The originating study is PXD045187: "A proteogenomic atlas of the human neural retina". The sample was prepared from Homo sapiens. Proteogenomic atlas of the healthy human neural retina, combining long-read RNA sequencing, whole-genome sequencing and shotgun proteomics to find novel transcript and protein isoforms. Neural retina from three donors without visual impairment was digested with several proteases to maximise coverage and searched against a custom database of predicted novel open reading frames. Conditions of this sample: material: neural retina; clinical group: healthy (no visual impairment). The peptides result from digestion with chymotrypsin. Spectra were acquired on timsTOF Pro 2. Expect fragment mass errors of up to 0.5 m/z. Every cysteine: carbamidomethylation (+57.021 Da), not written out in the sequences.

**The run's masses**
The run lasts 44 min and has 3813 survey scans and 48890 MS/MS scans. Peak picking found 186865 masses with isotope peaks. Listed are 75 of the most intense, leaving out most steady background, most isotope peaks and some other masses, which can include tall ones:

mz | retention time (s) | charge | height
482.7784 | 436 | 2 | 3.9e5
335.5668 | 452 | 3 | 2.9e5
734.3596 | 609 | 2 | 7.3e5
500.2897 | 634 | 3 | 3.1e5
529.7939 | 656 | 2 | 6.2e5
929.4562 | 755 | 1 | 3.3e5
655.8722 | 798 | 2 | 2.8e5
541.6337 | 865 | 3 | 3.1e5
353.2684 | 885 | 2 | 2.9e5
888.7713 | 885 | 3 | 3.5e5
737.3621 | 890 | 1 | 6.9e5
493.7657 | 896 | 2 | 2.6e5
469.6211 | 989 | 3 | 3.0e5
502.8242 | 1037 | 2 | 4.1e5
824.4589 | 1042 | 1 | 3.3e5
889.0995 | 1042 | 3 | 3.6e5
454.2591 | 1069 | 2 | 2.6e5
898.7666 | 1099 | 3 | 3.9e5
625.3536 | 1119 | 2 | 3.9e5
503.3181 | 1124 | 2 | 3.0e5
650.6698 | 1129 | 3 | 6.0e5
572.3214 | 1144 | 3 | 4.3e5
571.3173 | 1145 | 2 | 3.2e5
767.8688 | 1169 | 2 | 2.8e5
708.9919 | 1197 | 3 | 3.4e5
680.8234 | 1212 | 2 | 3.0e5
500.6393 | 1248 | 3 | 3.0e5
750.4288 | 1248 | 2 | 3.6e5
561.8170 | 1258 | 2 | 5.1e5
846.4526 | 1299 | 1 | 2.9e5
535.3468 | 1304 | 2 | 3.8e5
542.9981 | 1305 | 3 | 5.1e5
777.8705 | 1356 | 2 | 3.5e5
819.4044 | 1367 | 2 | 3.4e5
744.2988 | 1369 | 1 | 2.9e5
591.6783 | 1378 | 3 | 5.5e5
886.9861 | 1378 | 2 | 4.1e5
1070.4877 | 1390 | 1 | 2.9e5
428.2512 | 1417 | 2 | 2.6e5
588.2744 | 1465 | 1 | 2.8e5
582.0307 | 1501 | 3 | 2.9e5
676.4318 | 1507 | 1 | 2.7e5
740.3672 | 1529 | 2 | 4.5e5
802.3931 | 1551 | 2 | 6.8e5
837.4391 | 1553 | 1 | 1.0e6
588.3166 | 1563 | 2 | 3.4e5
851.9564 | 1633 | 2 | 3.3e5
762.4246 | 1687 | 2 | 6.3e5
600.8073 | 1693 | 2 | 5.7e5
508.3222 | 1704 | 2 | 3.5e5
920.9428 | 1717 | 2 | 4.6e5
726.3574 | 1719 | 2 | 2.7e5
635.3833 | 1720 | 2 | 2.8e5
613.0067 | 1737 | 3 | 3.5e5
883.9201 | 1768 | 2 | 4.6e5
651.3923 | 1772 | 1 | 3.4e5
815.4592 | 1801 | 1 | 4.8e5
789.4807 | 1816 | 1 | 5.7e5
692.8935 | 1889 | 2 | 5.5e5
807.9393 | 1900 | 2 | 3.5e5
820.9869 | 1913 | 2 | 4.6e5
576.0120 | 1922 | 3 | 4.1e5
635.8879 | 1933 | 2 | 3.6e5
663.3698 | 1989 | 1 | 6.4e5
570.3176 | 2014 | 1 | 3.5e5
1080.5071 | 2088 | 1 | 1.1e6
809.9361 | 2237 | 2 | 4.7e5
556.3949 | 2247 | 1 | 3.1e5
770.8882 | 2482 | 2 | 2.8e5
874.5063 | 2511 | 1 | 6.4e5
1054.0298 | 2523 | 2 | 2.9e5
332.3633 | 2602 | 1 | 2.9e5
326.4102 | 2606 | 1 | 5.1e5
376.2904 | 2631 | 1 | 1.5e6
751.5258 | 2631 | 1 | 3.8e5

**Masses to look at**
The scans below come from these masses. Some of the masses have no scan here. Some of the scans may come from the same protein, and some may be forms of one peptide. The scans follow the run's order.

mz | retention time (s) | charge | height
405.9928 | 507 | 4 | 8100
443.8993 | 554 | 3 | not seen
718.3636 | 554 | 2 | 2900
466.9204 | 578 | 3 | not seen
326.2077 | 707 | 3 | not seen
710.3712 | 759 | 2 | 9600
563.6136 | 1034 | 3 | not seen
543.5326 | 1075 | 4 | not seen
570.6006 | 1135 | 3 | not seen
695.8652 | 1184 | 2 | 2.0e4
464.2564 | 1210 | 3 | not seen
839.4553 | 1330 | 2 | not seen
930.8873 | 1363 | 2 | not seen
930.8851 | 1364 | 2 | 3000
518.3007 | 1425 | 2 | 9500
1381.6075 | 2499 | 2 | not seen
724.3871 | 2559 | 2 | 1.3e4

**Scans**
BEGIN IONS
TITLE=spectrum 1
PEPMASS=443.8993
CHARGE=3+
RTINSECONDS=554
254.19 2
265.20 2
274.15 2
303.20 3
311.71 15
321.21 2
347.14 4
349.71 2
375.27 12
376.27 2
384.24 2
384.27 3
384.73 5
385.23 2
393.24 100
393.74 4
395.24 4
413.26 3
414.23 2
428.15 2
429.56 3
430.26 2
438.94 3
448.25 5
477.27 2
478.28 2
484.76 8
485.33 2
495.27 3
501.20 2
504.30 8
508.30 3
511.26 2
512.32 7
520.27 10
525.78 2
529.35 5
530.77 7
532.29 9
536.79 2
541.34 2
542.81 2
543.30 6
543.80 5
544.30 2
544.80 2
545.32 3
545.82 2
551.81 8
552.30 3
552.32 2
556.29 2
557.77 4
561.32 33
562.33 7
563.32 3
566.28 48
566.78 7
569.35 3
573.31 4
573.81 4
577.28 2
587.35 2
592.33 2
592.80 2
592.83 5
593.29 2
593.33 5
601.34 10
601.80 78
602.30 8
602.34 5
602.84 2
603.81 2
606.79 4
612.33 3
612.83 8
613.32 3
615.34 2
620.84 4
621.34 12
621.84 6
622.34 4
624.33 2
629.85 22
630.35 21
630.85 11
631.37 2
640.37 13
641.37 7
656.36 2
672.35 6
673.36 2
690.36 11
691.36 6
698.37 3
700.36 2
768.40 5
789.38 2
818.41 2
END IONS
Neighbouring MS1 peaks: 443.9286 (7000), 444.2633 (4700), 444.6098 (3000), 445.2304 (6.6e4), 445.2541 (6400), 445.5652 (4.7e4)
Peak annotations:
- 311.71: b6-H2O++
- 375.27: y3+
- 376.27: y3+ M+1
- 384.27: b4+
- 504.30: y4+
- 512.32: b5+
- 561.32: y5+
- 562.33: y5+ M+1
- 601.80: y10++
- 629.85: y11++
- 640.37: b6+
- 641.37: b6+ M+1
- 690.36: y6+
- 691.36: y6+ M+1
- 818.41: y7+
Leading candidate: AGVRQQEGESRL, probability 99%

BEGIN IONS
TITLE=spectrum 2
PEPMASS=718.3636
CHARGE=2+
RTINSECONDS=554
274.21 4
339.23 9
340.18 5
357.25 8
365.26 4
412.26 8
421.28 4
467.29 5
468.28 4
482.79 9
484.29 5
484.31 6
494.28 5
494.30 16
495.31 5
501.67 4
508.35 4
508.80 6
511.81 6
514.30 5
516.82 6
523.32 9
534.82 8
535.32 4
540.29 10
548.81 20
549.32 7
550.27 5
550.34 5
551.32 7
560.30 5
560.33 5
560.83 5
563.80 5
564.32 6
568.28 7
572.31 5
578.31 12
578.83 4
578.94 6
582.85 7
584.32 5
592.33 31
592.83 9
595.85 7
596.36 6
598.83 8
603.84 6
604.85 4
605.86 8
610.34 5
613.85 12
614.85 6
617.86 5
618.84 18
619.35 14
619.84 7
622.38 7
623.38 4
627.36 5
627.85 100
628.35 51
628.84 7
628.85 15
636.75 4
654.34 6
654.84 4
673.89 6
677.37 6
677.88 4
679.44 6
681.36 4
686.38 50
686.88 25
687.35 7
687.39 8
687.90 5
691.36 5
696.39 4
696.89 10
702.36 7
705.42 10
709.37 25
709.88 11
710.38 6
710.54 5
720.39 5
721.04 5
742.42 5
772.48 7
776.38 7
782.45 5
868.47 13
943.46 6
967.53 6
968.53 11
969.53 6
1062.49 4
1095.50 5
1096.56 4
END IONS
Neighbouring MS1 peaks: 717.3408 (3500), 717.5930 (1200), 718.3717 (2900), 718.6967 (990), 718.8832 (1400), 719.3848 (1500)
Peak annotations:
- 339.23: b3-H2O+
- 357.25: b3+
- 494.30: b4+
- 495.31: b4+ M+1
- 548.81: b9++
- 568.28: y5+
- 592.33: b10++
- 622.38: b5+
- 627.85: b11++
- 709.37: p-H2O++
- 868.47: b7+
- 967.53: b8+
Leading candidate: KEVHKM(+15.99)VVESAY, probability 99%

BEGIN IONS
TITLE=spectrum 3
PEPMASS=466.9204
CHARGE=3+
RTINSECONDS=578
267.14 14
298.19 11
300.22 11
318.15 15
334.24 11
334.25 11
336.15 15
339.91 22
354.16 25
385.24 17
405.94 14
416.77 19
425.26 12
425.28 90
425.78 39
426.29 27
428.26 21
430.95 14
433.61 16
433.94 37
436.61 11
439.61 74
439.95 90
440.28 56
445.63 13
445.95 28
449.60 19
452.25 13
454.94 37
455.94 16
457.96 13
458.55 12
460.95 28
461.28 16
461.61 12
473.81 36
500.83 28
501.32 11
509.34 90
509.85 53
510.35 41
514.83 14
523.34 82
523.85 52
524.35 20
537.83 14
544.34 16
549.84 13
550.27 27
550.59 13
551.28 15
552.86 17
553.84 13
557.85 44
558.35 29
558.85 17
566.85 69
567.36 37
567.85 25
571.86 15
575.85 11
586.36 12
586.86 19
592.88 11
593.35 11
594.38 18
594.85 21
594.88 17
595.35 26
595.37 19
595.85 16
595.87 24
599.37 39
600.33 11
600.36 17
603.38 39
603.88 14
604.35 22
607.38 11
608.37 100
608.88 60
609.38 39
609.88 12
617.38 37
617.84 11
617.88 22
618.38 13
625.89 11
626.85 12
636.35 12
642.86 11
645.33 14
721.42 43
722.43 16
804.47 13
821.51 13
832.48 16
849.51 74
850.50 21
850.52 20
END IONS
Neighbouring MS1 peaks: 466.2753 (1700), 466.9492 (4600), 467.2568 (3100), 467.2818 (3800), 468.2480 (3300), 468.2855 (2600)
Peak annotations:
- 267.14: y2+
- 354.16: y3+
- 425.26: b7++ or b4-H2O+
- 473.81: b8++
- 523.34: b9++
- 550.27: y5+
- 566.85: b10++
- 599.37: b5+
- 600.33: b5+ M+1
- 617.38: b11++
- 849.51: b7+
- 850.50: b7+ M+1
Leading candidate: KNLSRIHPVSTM(+15.99), probability 99%

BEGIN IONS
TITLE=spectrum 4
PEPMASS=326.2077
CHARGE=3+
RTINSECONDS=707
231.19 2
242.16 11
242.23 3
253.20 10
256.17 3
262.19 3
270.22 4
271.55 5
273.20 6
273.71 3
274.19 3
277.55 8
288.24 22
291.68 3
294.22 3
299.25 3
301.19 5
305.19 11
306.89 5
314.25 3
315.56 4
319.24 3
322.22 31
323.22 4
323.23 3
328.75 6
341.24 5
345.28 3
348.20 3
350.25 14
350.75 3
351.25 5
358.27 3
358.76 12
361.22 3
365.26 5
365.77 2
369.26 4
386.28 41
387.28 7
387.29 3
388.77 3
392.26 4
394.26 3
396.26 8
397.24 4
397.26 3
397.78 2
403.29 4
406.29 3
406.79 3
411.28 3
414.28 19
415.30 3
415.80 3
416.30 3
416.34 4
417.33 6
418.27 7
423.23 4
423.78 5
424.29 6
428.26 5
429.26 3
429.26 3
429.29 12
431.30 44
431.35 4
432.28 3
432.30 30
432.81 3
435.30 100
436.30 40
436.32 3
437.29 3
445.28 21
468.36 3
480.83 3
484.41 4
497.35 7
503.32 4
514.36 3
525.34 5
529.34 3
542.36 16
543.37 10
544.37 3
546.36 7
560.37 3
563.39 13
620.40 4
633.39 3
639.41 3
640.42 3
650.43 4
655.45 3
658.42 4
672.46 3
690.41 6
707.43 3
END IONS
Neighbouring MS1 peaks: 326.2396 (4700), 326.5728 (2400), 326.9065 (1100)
Peak annotations:
- 242.16: a2+
- 253.20: b2-NH3+
- 270.22: b2+
- 305.19: y2-NH3+
- 322.22: y2+
- 396.26: b4-H2O+
- 414.28: b4+
- 415.30: b4+ M+1
- 435.30: y3+
- 436.30: y3+ M+1
- 542.36: b5+
- 563.39: y4+
- 650.43: y5+
- 655.45: b6+
- 707.43: y6+
Leading candidate: IRGSKIRF, probability 90%

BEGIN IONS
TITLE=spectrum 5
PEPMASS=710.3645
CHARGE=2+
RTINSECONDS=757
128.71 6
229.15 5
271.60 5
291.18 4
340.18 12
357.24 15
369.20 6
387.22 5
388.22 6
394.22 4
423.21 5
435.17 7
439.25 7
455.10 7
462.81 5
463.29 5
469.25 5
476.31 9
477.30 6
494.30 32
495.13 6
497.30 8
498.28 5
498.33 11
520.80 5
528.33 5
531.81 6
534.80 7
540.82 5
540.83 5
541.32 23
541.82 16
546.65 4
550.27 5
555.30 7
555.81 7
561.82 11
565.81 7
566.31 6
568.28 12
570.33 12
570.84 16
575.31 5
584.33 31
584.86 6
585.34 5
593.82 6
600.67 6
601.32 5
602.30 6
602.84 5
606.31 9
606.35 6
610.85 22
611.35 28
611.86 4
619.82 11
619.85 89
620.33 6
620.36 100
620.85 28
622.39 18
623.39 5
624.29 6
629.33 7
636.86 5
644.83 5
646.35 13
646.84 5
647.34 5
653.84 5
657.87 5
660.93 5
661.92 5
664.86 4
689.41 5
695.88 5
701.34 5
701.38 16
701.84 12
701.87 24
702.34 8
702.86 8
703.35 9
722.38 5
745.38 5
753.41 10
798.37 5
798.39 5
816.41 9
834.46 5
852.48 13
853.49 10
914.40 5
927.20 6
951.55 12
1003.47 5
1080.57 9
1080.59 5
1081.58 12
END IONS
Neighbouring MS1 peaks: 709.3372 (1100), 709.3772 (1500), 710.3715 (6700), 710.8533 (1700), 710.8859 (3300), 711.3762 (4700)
Against scan 2, this peptide measures about 16.00 Da lighter. Shared peaks include scan 2's b3+, b4+, b5+ and y5+. Shifted by that mass, divided by the ion's charge: that scan's b7+ to 852.48, b8+ to 951.55, b10++ to 584.33, b11++ to 619.85.
Peak annotations:
- 340.18: y3+ or b3-NH3+
- 357.24: b3+
- 469.25: y4+
- 476.31: b4-H2O+
- 494.30: b4+
- 495.13: b4+ M+1
- 550.27: y5-H2O+
- 568.28: y5+
- 584.33: b10++
- 619.85: b11++
- 622.39: b5+
- 623.39: b5+ M+1
- 646.35: y11++
- 701.38: p-H2O++
- 753.41: b6+
- 798.39: y7+
- 834.46: b7-H2O+
- 852.48: b7+
- 951.55: b8+
- 1080.57: b9+
Leading candidate: KEVHKMVVESAY, probability 99%

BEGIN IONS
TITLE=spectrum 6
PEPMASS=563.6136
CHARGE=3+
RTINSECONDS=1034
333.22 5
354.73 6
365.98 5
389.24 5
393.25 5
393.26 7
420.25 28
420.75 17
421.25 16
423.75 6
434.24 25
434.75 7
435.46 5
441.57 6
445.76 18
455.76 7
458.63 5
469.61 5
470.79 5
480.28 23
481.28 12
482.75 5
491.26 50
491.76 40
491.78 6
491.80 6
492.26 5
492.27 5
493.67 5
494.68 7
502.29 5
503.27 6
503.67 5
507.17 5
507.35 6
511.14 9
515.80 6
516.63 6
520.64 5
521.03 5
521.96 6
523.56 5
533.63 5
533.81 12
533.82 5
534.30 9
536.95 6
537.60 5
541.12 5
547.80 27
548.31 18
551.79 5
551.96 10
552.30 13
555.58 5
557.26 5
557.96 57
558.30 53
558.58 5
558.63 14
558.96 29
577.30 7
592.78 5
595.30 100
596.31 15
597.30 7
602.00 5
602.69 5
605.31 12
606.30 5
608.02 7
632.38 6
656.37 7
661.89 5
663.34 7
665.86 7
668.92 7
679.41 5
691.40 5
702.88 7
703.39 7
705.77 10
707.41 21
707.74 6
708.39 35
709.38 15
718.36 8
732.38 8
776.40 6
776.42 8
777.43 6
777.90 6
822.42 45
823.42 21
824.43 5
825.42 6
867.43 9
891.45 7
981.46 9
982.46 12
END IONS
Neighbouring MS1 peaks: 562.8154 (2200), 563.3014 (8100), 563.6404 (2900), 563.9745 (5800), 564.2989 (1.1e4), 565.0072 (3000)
Peak annotations:
- 434.24: b8++
- 480.28: y4+
- 491.26: b9++
- 547.80: b10++
- 557.96: p-H2O+++
- 577.30: y5-H2O+
- 595.30: y5+
- 596.31: y5+ M+1
- 605.31: b11++
- 632.38: b6-H2O+
- 707.41: b7+
- 708.39: y6+
- 709.38: y6+ M+1
- 776.42: y14++
- 822.42: y7+
- 823.42: y7+ M+1
- 867.43: b8+
- 981.46: b9+
- 982.46: y8+
Leading candidate: HRVIGSGCNLDSARF, probability 99%

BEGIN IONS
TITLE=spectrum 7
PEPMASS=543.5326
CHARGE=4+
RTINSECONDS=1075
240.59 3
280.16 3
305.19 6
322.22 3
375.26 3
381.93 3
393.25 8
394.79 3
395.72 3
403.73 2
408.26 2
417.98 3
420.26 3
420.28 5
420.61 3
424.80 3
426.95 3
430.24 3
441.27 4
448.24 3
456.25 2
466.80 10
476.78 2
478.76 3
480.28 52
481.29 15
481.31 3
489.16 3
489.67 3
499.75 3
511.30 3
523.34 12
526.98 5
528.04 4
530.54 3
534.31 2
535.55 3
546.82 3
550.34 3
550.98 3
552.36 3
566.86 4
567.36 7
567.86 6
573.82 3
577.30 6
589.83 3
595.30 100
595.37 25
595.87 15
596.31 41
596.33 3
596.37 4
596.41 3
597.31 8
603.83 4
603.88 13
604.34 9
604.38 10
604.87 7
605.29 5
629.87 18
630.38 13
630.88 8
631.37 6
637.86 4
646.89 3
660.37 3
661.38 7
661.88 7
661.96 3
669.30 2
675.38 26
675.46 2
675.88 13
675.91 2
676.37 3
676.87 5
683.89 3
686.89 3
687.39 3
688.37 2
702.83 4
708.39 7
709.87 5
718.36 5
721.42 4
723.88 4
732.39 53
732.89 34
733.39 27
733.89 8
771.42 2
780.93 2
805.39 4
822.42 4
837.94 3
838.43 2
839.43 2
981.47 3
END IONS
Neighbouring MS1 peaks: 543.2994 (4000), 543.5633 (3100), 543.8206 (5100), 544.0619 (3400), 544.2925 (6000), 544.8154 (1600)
Relative to scan 6, this peptide measures about 482.28 Da heavier. Recurring here: scan 6's y4+, y5+, y6+ and y7+. Shifted by that mass, divided by the ion's charge: scan 6's b8++ to 675.38 (b13++ here), b9++ to 732.39 (b14++ here).
Peak annotations:
- 322.22: y2+
- 393.25: y3+
- 480.28: y4+
- 481.29: y4+ M+1
- 523.34: b10++
- 577.30: y5-H2O+
- 595.30: y5+
- 675.38: b13++
- 708.39: y6+
- 732.39: b14++
- 822.42: y7+
Leading candidate: SGLPKHRVIGSGCNLDSARF, probability 99%

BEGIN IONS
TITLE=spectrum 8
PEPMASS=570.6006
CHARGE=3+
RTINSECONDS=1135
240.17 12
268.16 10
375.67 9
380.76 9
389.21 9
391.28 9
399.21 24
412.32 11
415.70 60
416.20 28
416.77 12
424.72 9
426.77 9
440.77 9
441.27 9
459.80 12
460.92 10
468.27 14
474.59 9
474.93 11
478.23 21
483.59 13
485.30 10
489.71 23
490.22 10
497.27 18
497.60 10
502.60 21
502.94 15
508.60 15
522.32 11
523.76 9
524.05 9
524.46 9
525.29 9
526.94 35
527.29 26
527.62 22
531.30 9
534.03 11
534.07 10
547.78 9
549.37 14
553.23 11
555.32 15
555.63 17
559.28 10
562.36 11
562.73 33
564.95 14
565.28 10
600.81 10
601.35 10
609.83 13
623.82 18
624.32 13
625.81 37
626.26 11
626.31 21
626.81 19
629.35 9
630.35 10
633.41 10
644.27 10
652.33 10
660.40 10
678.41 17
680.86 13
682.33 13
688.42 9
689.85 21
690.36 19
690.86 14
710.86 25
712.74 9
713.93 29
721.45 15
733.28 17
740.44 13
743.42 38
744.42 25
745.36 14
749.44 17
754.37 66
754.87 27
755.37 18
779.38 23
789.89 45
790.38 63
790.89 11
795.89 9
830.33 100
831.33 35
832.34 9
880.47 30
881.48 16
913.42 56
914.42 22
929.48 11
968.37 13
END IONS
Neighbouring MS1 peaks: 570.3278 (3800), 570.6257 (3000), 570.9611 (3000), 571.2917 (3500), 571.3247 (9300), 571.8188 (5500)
Peak annotations:
- 399.21: y3+
- 415.70: y7++
- 440.77: b8++
- 526.94: y14+++
- 559.28: y4+
- 625.81: y11++
- 630.35: b6+
- 689.85: y12++
- 733.28: y6+
- 743.42: b7+
- 754.37: y13++
- 789.89: y14++
- 830.33: y7+
- 831.33: y7+ M+1
- 880.47: b8+
- 881.48: b8+ M+1
Leading candidate: MAEKLGIHPSSCHGW, probability 99%

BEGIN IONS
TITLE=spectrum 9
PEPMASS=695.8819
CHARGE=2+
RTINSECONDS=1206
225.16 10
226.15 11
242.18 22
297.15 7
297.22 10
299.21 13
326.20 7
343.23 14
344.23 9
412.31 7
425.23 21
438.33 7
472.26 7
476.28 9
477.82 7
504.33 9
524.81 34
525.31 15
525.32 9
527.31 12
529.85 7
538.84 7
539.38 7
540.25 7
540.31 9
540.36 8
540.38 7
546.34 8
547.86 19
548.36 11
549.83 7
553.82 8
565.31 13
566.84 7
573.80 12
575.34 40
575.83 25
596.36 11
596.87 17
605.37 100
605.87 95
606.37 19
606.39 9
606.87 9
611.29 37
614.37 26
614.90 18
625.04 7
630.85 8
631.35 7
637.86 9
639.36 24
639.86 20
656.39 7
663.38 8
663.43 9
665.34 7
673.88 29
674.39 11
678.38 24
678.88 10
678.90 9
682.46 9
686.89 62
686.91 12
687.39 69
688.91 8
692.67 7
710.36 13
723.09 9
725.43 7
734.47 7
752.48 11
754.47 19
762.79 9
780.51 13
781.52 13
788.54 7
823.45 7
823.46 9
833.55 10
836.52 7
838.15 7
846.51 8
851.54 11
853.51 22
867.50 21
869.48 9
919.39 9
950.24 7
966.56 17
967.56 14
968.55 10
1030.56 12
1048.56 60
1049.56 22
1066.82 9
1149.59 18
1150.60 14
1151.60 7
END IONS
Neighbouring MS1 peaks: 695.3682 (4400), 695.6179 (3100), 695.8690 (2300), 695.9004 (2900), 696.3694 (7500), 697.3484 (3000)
Peak annotations:
- 225.16: b2-NH3+
- 242.18: b2+
- 297.22: y2+
- 326.20: b3-NH3+
- 343.23: b3+
- 425.23: y3+
- 476.28: y8++
- 524.81: y9++
- 540.31: y4+
- 575.34: y10++
- 605.37: b11++
- 611.29: y5+
- 639.36: y11++
- 663.43: b6-H2O+
- 686.89: p-H2O++
- 710.36: y6+
- 780.51: b7+
- 823.46: y7+
- 833.55: b8-H2O+
- 851.54: b8+
- 966.56: b9+
- 1030.56: y9-H2O+
- 1048.56: y9+
- 1049.56: y9+ M+1
- 1149.59: y10+
- 1150.60: y10+ M+1
Leading candidate: LQTPKIVADKDY, probability 99%

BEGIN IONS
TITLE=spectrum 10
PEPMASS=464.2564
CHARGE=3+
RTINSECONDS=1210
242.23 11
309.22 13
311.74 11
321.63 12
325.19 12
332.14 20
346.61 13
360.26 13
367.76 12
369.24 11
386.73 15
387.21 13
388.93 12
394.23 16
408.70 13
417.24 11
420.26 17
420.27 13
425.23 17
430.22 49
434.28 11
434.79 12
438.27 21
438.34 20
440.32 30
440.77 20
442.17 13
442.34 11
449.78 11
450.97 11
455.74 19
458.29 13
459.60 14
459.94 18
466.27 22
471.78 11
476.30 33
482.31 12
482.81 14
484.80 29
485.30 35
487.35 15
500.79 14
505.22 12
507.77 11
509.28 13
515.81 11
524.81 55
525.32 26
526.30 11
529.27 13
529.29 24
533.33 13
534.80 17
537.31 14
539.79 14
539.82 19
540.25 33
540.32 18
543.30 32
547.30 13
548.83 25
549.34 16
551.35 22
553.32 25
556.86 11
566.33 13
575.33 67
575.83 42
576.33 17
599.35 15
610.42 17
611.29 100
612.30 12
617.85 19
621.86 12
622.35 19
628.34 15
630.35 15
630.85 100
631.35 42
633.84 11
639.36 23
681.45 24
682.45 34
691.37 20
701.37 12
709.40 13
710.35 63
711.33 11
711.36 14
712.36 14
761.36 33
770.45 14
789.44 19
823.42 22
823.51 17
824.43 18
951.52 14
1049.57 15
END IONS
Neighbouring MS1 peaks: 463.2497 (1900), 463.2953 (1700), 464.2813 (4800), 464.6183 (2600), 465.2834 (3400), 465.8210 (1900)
The same neutral mass as scan 9, at another charge and at about the same time. The peaks in common include that scan's y4+, y5+, y6+, y7+, y8++, y9++, y10++ and y11++.
Peak annotations:
- 242.23: b2+
- 325.19: b3-H2O+
- 425.23: y3+
- 440.32: b4+
- 476.30: y8++
- 524.81: y9++
- 540.25: y4+
- 551.35: b5-NH3+
- 575.33: y10++
- 611.29: y5+
- 612.30: y5+ M+1
- 639.36: y11++
- 681.45: b6+
- 710.35: y6+
- 711.33: y6+ M+1
- 823.42: y7+
- 951.52: y8+
Leading candidate: LQTPKIVADKDY, probability 99%

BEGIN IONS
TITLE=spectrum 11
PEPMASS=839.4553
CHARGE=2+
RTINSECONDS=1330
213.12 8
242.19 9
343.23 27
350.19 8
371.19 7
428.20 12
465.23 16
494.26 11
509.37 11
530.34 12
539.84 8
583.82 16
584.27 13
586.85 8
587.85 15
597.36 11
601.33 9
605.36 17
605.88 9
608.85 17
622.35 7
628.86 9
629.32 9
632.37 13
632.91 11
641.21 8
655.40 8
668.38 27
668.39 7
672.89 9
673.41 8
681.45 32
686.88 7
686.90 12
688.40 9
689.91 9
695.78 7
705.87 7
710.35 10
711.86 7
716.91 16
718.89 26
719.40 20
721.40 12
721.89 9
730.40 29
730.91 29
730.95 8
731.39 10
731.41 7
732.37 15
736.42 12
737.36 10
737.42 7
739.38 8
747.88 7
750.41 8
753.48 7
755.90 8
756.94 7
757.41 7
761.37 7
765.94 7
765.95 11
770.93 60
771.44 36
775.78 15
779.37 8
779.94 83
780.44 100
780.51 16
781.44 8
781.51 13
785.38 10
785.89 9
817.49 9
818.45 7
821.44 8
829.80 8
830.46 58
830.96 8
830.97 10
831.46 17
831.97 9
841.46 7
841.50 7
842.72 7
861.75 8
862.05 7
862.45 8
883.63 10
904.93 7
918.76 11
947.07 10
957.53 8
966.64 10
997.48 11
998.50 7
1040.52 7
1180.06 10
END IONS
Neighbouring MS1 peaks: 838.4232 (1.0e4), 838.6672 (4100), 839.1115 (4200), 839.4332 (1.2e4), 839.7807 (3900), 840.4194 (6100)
Against scan 9, this peptide measures about 287.15 Da heavier. The peaks in common include scan 9's b2+, b3+, b7+ and b9+. Shifted by that mass, divided by the ion's charge: that scan's y2+ to 584.27 (y5+ here), y6+ to 997.48 (y9+ here), y9++ to 668.38 (y12++ here), y10++ to 718.89 (y13++ here).
Peak annotations:
- 242.19: b2+
- 343.23: b3+
- 584.27: y5+
- 668.38: y12++
- 681.45: b6+
- 718.89: y13++
- 770.93: b14-H2O++
- 779.94: b14++
- 780.44: b7+
- 830.46: p-H2O++
- 966.64: b9+
- 997.48: y9+
- 998.50: y9+ M+1
Leading candidate: LQTPKIVADKDYSVT, probability 99%

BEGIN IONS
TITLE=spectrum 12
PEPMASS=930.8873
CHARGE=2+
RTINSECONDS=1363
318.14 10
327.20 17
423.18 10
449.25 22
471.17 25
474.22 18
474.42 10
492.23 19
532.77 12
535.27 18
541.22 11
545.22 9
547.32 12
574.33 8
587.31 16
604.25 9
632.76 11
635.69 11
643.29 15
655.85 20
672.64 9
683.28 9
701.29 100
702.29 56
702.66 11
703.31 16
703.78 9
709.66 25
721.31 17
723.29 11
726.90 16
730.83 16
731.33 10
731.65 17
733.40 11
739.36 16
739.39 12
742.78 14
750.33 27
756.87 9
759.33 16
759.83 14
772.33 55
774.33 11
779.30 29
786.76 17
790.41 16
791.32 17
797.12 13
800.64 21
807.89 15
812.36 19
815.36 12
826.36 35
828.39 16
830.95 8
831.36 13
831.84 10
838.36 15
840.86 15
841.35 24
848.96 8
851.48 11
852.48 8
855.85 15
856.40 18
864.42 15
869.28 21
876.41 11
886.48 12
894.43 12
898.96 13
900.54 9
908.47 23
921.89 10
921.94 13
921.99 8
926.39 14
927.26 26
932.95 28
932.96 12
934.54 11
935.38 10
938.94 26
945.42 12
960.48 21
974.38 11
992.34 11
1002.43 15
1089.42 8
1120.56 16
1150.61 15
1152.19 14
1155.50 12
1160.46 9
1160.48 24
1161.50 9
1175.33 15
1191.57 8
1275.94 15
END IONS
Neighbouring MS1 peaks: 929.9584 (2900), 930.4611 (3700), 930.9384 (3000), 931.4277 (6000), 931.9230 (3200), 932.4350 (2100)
Peak annotations:
- 535.27: b4+
- 604.25: y5+
- 683.28: y6-H2O+
- 701.29: y6+
- 702.29: y6+ M+1
- 772.33: y7+
- 812.36: b6+
- 841.35: a7+
- 921.94: p-H2O++
- 926.39: b8+
- 935.38: y8+
- 974.38: y9-H2O+
- 992.34: y9+
- 1089.42: b9+
- 1160.48: b10+
- 1161.50: b10+ M+1
Leading candidate: KYQDNYGGYAPSDGYY, probability 99%

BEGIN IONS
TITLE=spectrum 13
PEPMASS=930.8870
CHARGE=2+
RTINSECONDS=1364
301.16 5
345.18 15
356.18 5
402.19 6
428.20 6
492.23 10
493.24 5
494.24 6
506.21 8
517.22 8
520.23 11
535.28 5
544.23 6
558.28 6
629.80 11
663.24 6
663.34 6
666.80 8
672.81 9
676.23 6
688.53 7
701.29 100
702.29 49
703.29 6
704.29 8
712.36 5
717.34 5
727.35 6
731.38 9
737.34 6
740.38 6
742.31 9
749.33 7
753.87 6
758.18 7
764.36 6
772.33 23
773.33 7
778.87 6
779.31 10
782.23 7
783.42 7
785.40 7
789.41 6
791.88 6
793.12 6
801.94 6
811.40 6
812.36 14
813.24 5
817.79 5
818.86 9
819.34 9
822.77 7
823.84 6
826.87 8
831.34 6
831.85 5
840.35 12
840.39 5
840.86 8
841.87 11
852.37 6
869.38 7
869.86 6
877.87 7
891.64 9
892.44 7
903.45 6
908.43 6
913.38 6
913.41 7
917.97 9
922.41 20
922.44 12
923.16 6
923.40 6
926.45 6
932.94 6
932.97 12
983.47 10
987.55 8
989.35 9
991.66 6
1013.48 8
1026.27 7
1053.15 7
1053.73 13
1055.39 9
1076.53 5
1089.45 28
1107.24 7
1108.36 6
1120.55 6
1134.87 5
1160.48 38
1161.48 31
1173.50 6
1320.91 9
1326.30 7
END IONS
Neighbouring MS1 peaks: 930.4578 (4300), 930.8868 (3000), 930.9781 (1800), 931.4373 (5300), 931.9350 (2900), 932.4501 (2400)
Same precursor as scan 12 and at about the same time. Shared peaks include that scan's b4+, b6+, b8+, b9+, b10+, y6+ and y7+.
Peak annotations:
- 345.18: y2+
- 535.28: b4+
- 672.81: b12++
- 701.29: y6+
- 702.29: y6+ M+1
- 772.33: y7+
- 773.33: y7+ M+1
- 812.36: b6+
- 813.24: b6+ M+1
- 840.35: b15++
- 852.37: b7-NH3+
- 869.38: b7+
- 908.43: b8-H2O+
- 926.45: b8+
- 1089.45: b9+
- 1160.48: b10+
- 1161.48: b10+ M+1
Leading candidate: KYQDNYGGYAPSDGYY, probability 99%

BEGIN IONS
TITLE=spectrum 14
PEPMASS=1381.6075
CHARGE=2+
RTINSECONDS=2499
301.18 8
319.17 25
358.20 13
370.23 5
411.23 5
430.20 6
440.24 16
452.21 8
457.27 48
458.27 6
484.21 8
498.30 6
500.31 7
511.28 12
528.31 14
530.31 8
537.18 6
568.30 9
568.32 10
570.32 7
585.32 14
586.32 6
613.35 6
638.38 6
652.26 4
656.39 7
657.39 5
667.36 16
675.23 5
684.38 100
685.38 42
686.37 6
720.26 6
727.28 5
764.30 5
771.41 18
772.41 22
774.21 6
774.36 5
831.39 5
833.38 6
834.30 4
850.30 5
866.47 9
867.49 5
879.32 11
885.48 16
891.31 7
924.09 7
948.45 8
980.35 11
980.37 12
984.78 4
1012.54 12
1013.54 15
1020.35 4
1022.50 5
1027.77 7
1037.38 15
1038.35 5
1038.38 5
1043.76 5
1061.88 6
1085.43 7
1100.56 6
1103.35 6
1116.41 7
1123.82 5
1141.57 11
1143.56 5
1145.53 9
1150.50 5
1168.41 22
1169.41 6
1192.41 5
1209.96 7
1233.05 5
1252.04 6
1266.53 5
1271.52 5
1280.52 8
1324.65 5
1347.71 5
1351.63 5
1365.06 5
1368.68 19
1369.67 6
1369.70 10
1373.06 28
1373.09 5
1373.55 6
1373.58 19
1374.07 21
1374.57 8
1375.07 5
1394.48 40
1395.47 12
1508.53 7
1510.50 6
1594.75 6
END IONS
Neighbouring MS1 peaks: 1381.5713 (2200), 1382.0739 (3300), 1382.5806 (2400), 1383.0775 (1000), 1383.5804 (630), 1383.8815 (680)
Peak annotations:
- 301.18: y2-H2O+
- 319.17: y2+
- 358.20: b4+
- 430.20: y3-H2O+
- 440.24: b5-NH3+
- 457.27: b5+
- 458.27: b5+ M+1
- 500.31: a6+
- 511.28: b6-NH3+
- 528.31: b6+
- 568.32: b7-NH3+
- 585.32: b7+
- 586.32: b7+ M+1
- 656.39: a8+
- 667.36: b8-NH3+
- 684.38: b8+
- 685.38: b8+ M+1
- 764.30: y6+
- 771.41: b9+
- 866.47: b10-H2O+
- 879.32: y7+
- 980.37: y8+
- 1012.54: b11+
- 1020.35: y9-NH3+
- 1037.38: y9+
- 1038.35: y9+ M+1
- 1141.57: b12+
- 1150.50: y10-H2O+
- 1168.41: y10+
- 1169.41: y10+ M+1
- 1280.52: y11-NH3+
- 1351.63: b14-NH3+
- 1368.68: b14+
- 1369.67: b14+ M+1
- 1373.58: p-NH3++
- 1394.48: y12+
- 1395.47: y12+ M+1
- 1508.53: y13+
- 1594.75: b16+
Leading candidate: SGVNVAGVSLQELNPEMGTDNDSENW, probability 99%

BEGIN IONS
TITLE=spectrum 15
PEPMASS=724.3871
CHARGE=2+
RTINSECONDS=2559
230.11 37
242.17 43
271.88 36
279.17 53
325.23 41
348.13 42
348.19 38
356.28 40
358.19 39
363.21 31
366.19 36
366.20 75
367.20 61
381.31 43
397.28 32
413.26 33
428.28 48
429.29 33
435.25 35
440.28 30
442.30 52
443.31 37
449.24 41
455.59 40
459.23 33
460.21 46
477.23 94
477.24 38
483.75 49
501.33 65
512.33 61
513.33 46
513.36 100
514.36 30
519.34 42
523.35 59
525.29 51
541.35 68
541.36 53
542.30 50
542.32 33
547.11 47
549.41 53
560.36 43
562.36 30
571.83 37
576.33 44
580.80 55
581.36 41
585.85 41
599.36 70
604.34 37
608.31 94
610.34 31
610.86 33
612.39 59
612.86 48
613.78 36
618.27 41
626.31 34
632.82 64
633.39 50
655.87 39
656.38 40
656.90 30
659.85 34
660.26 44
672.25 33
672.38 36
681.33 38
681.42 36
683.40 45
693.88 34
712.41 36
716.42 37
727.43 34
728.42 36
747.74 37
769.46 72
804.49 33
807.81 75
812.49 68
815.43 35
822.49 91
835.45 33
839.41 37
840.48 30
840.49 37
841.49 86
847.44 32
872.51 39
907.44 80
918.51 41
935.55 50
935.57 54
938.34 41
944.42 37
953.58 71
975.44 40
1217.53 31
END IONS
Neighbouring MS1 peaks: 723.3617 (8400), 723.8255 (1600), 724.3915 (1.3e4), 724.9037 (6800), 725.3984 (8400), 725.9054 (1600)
Peak annotations:
- 242.17: b3+
- 279.17: y2+
- 366.20: y3+
- 442.30: b5+
- 523.35: b6-H2O+
- 541.35: b6+
- 608.31: y5+
- 612.39: b7+
- 727.43: b8+
- 840.49: b9+
- 907.44: y8+
- 953.58: b10+
Leading candidate: AIGLSVADLIESM(+15.99)L, probability 99%

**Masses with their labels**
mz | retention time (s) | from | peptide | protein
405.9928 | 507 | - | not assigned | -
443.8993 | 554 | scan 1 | AGVRQQEGESRL | LDHB
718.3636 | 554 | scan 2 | KEVHKM(+15.99)VVESAY | LDHB
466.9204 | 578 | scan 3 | KNLSRIHPVSTM(+15.99) | LDHB
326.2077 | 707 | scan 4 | IRGSKIRF | SNRPD3
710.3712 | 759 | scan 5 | KEVHKMVVESAY | LDHB
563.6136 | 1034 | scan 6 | HRVIGSGCNLDSARF | LDHB
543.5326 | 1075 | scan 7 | SGLPKHRVIGSGCNLDSARF | LDHB
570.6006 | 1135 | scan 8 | MAEKLGIHPSSCHGW | LDHB
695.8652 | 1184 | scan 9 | LQTPKIVADKDY | LDHB
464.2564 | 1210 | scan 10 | LQTPKIVADKDY | LDHB
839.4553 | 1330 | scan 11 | LQTPKIVADKDYSVT | LDHB
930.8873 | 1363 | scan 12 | KYQDNYGGYAPSDGYY | SV2B
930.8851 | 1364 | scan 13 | KYQDNYGGYAPSDGYY | SV2B
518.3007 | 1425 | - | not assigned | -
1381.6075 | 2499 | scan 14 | SGVNVAGVSLQELNPEMGTDNDSENW | LDHB
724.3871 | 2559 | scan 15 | AIGLSVADLIESM(+15.99)L | LDHB

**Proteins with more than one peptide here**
- Scans 1, 2, 3, 5, 6, 7, 8, 9, 10, 11, 14 and 15: 10 peptides of L-lactate dehydrogenase B chain (LDHB, P07195). These scans cover residues 73-87, 97-108, 152-171, 175-189, 203-240 and 252-277 of its 334 residues.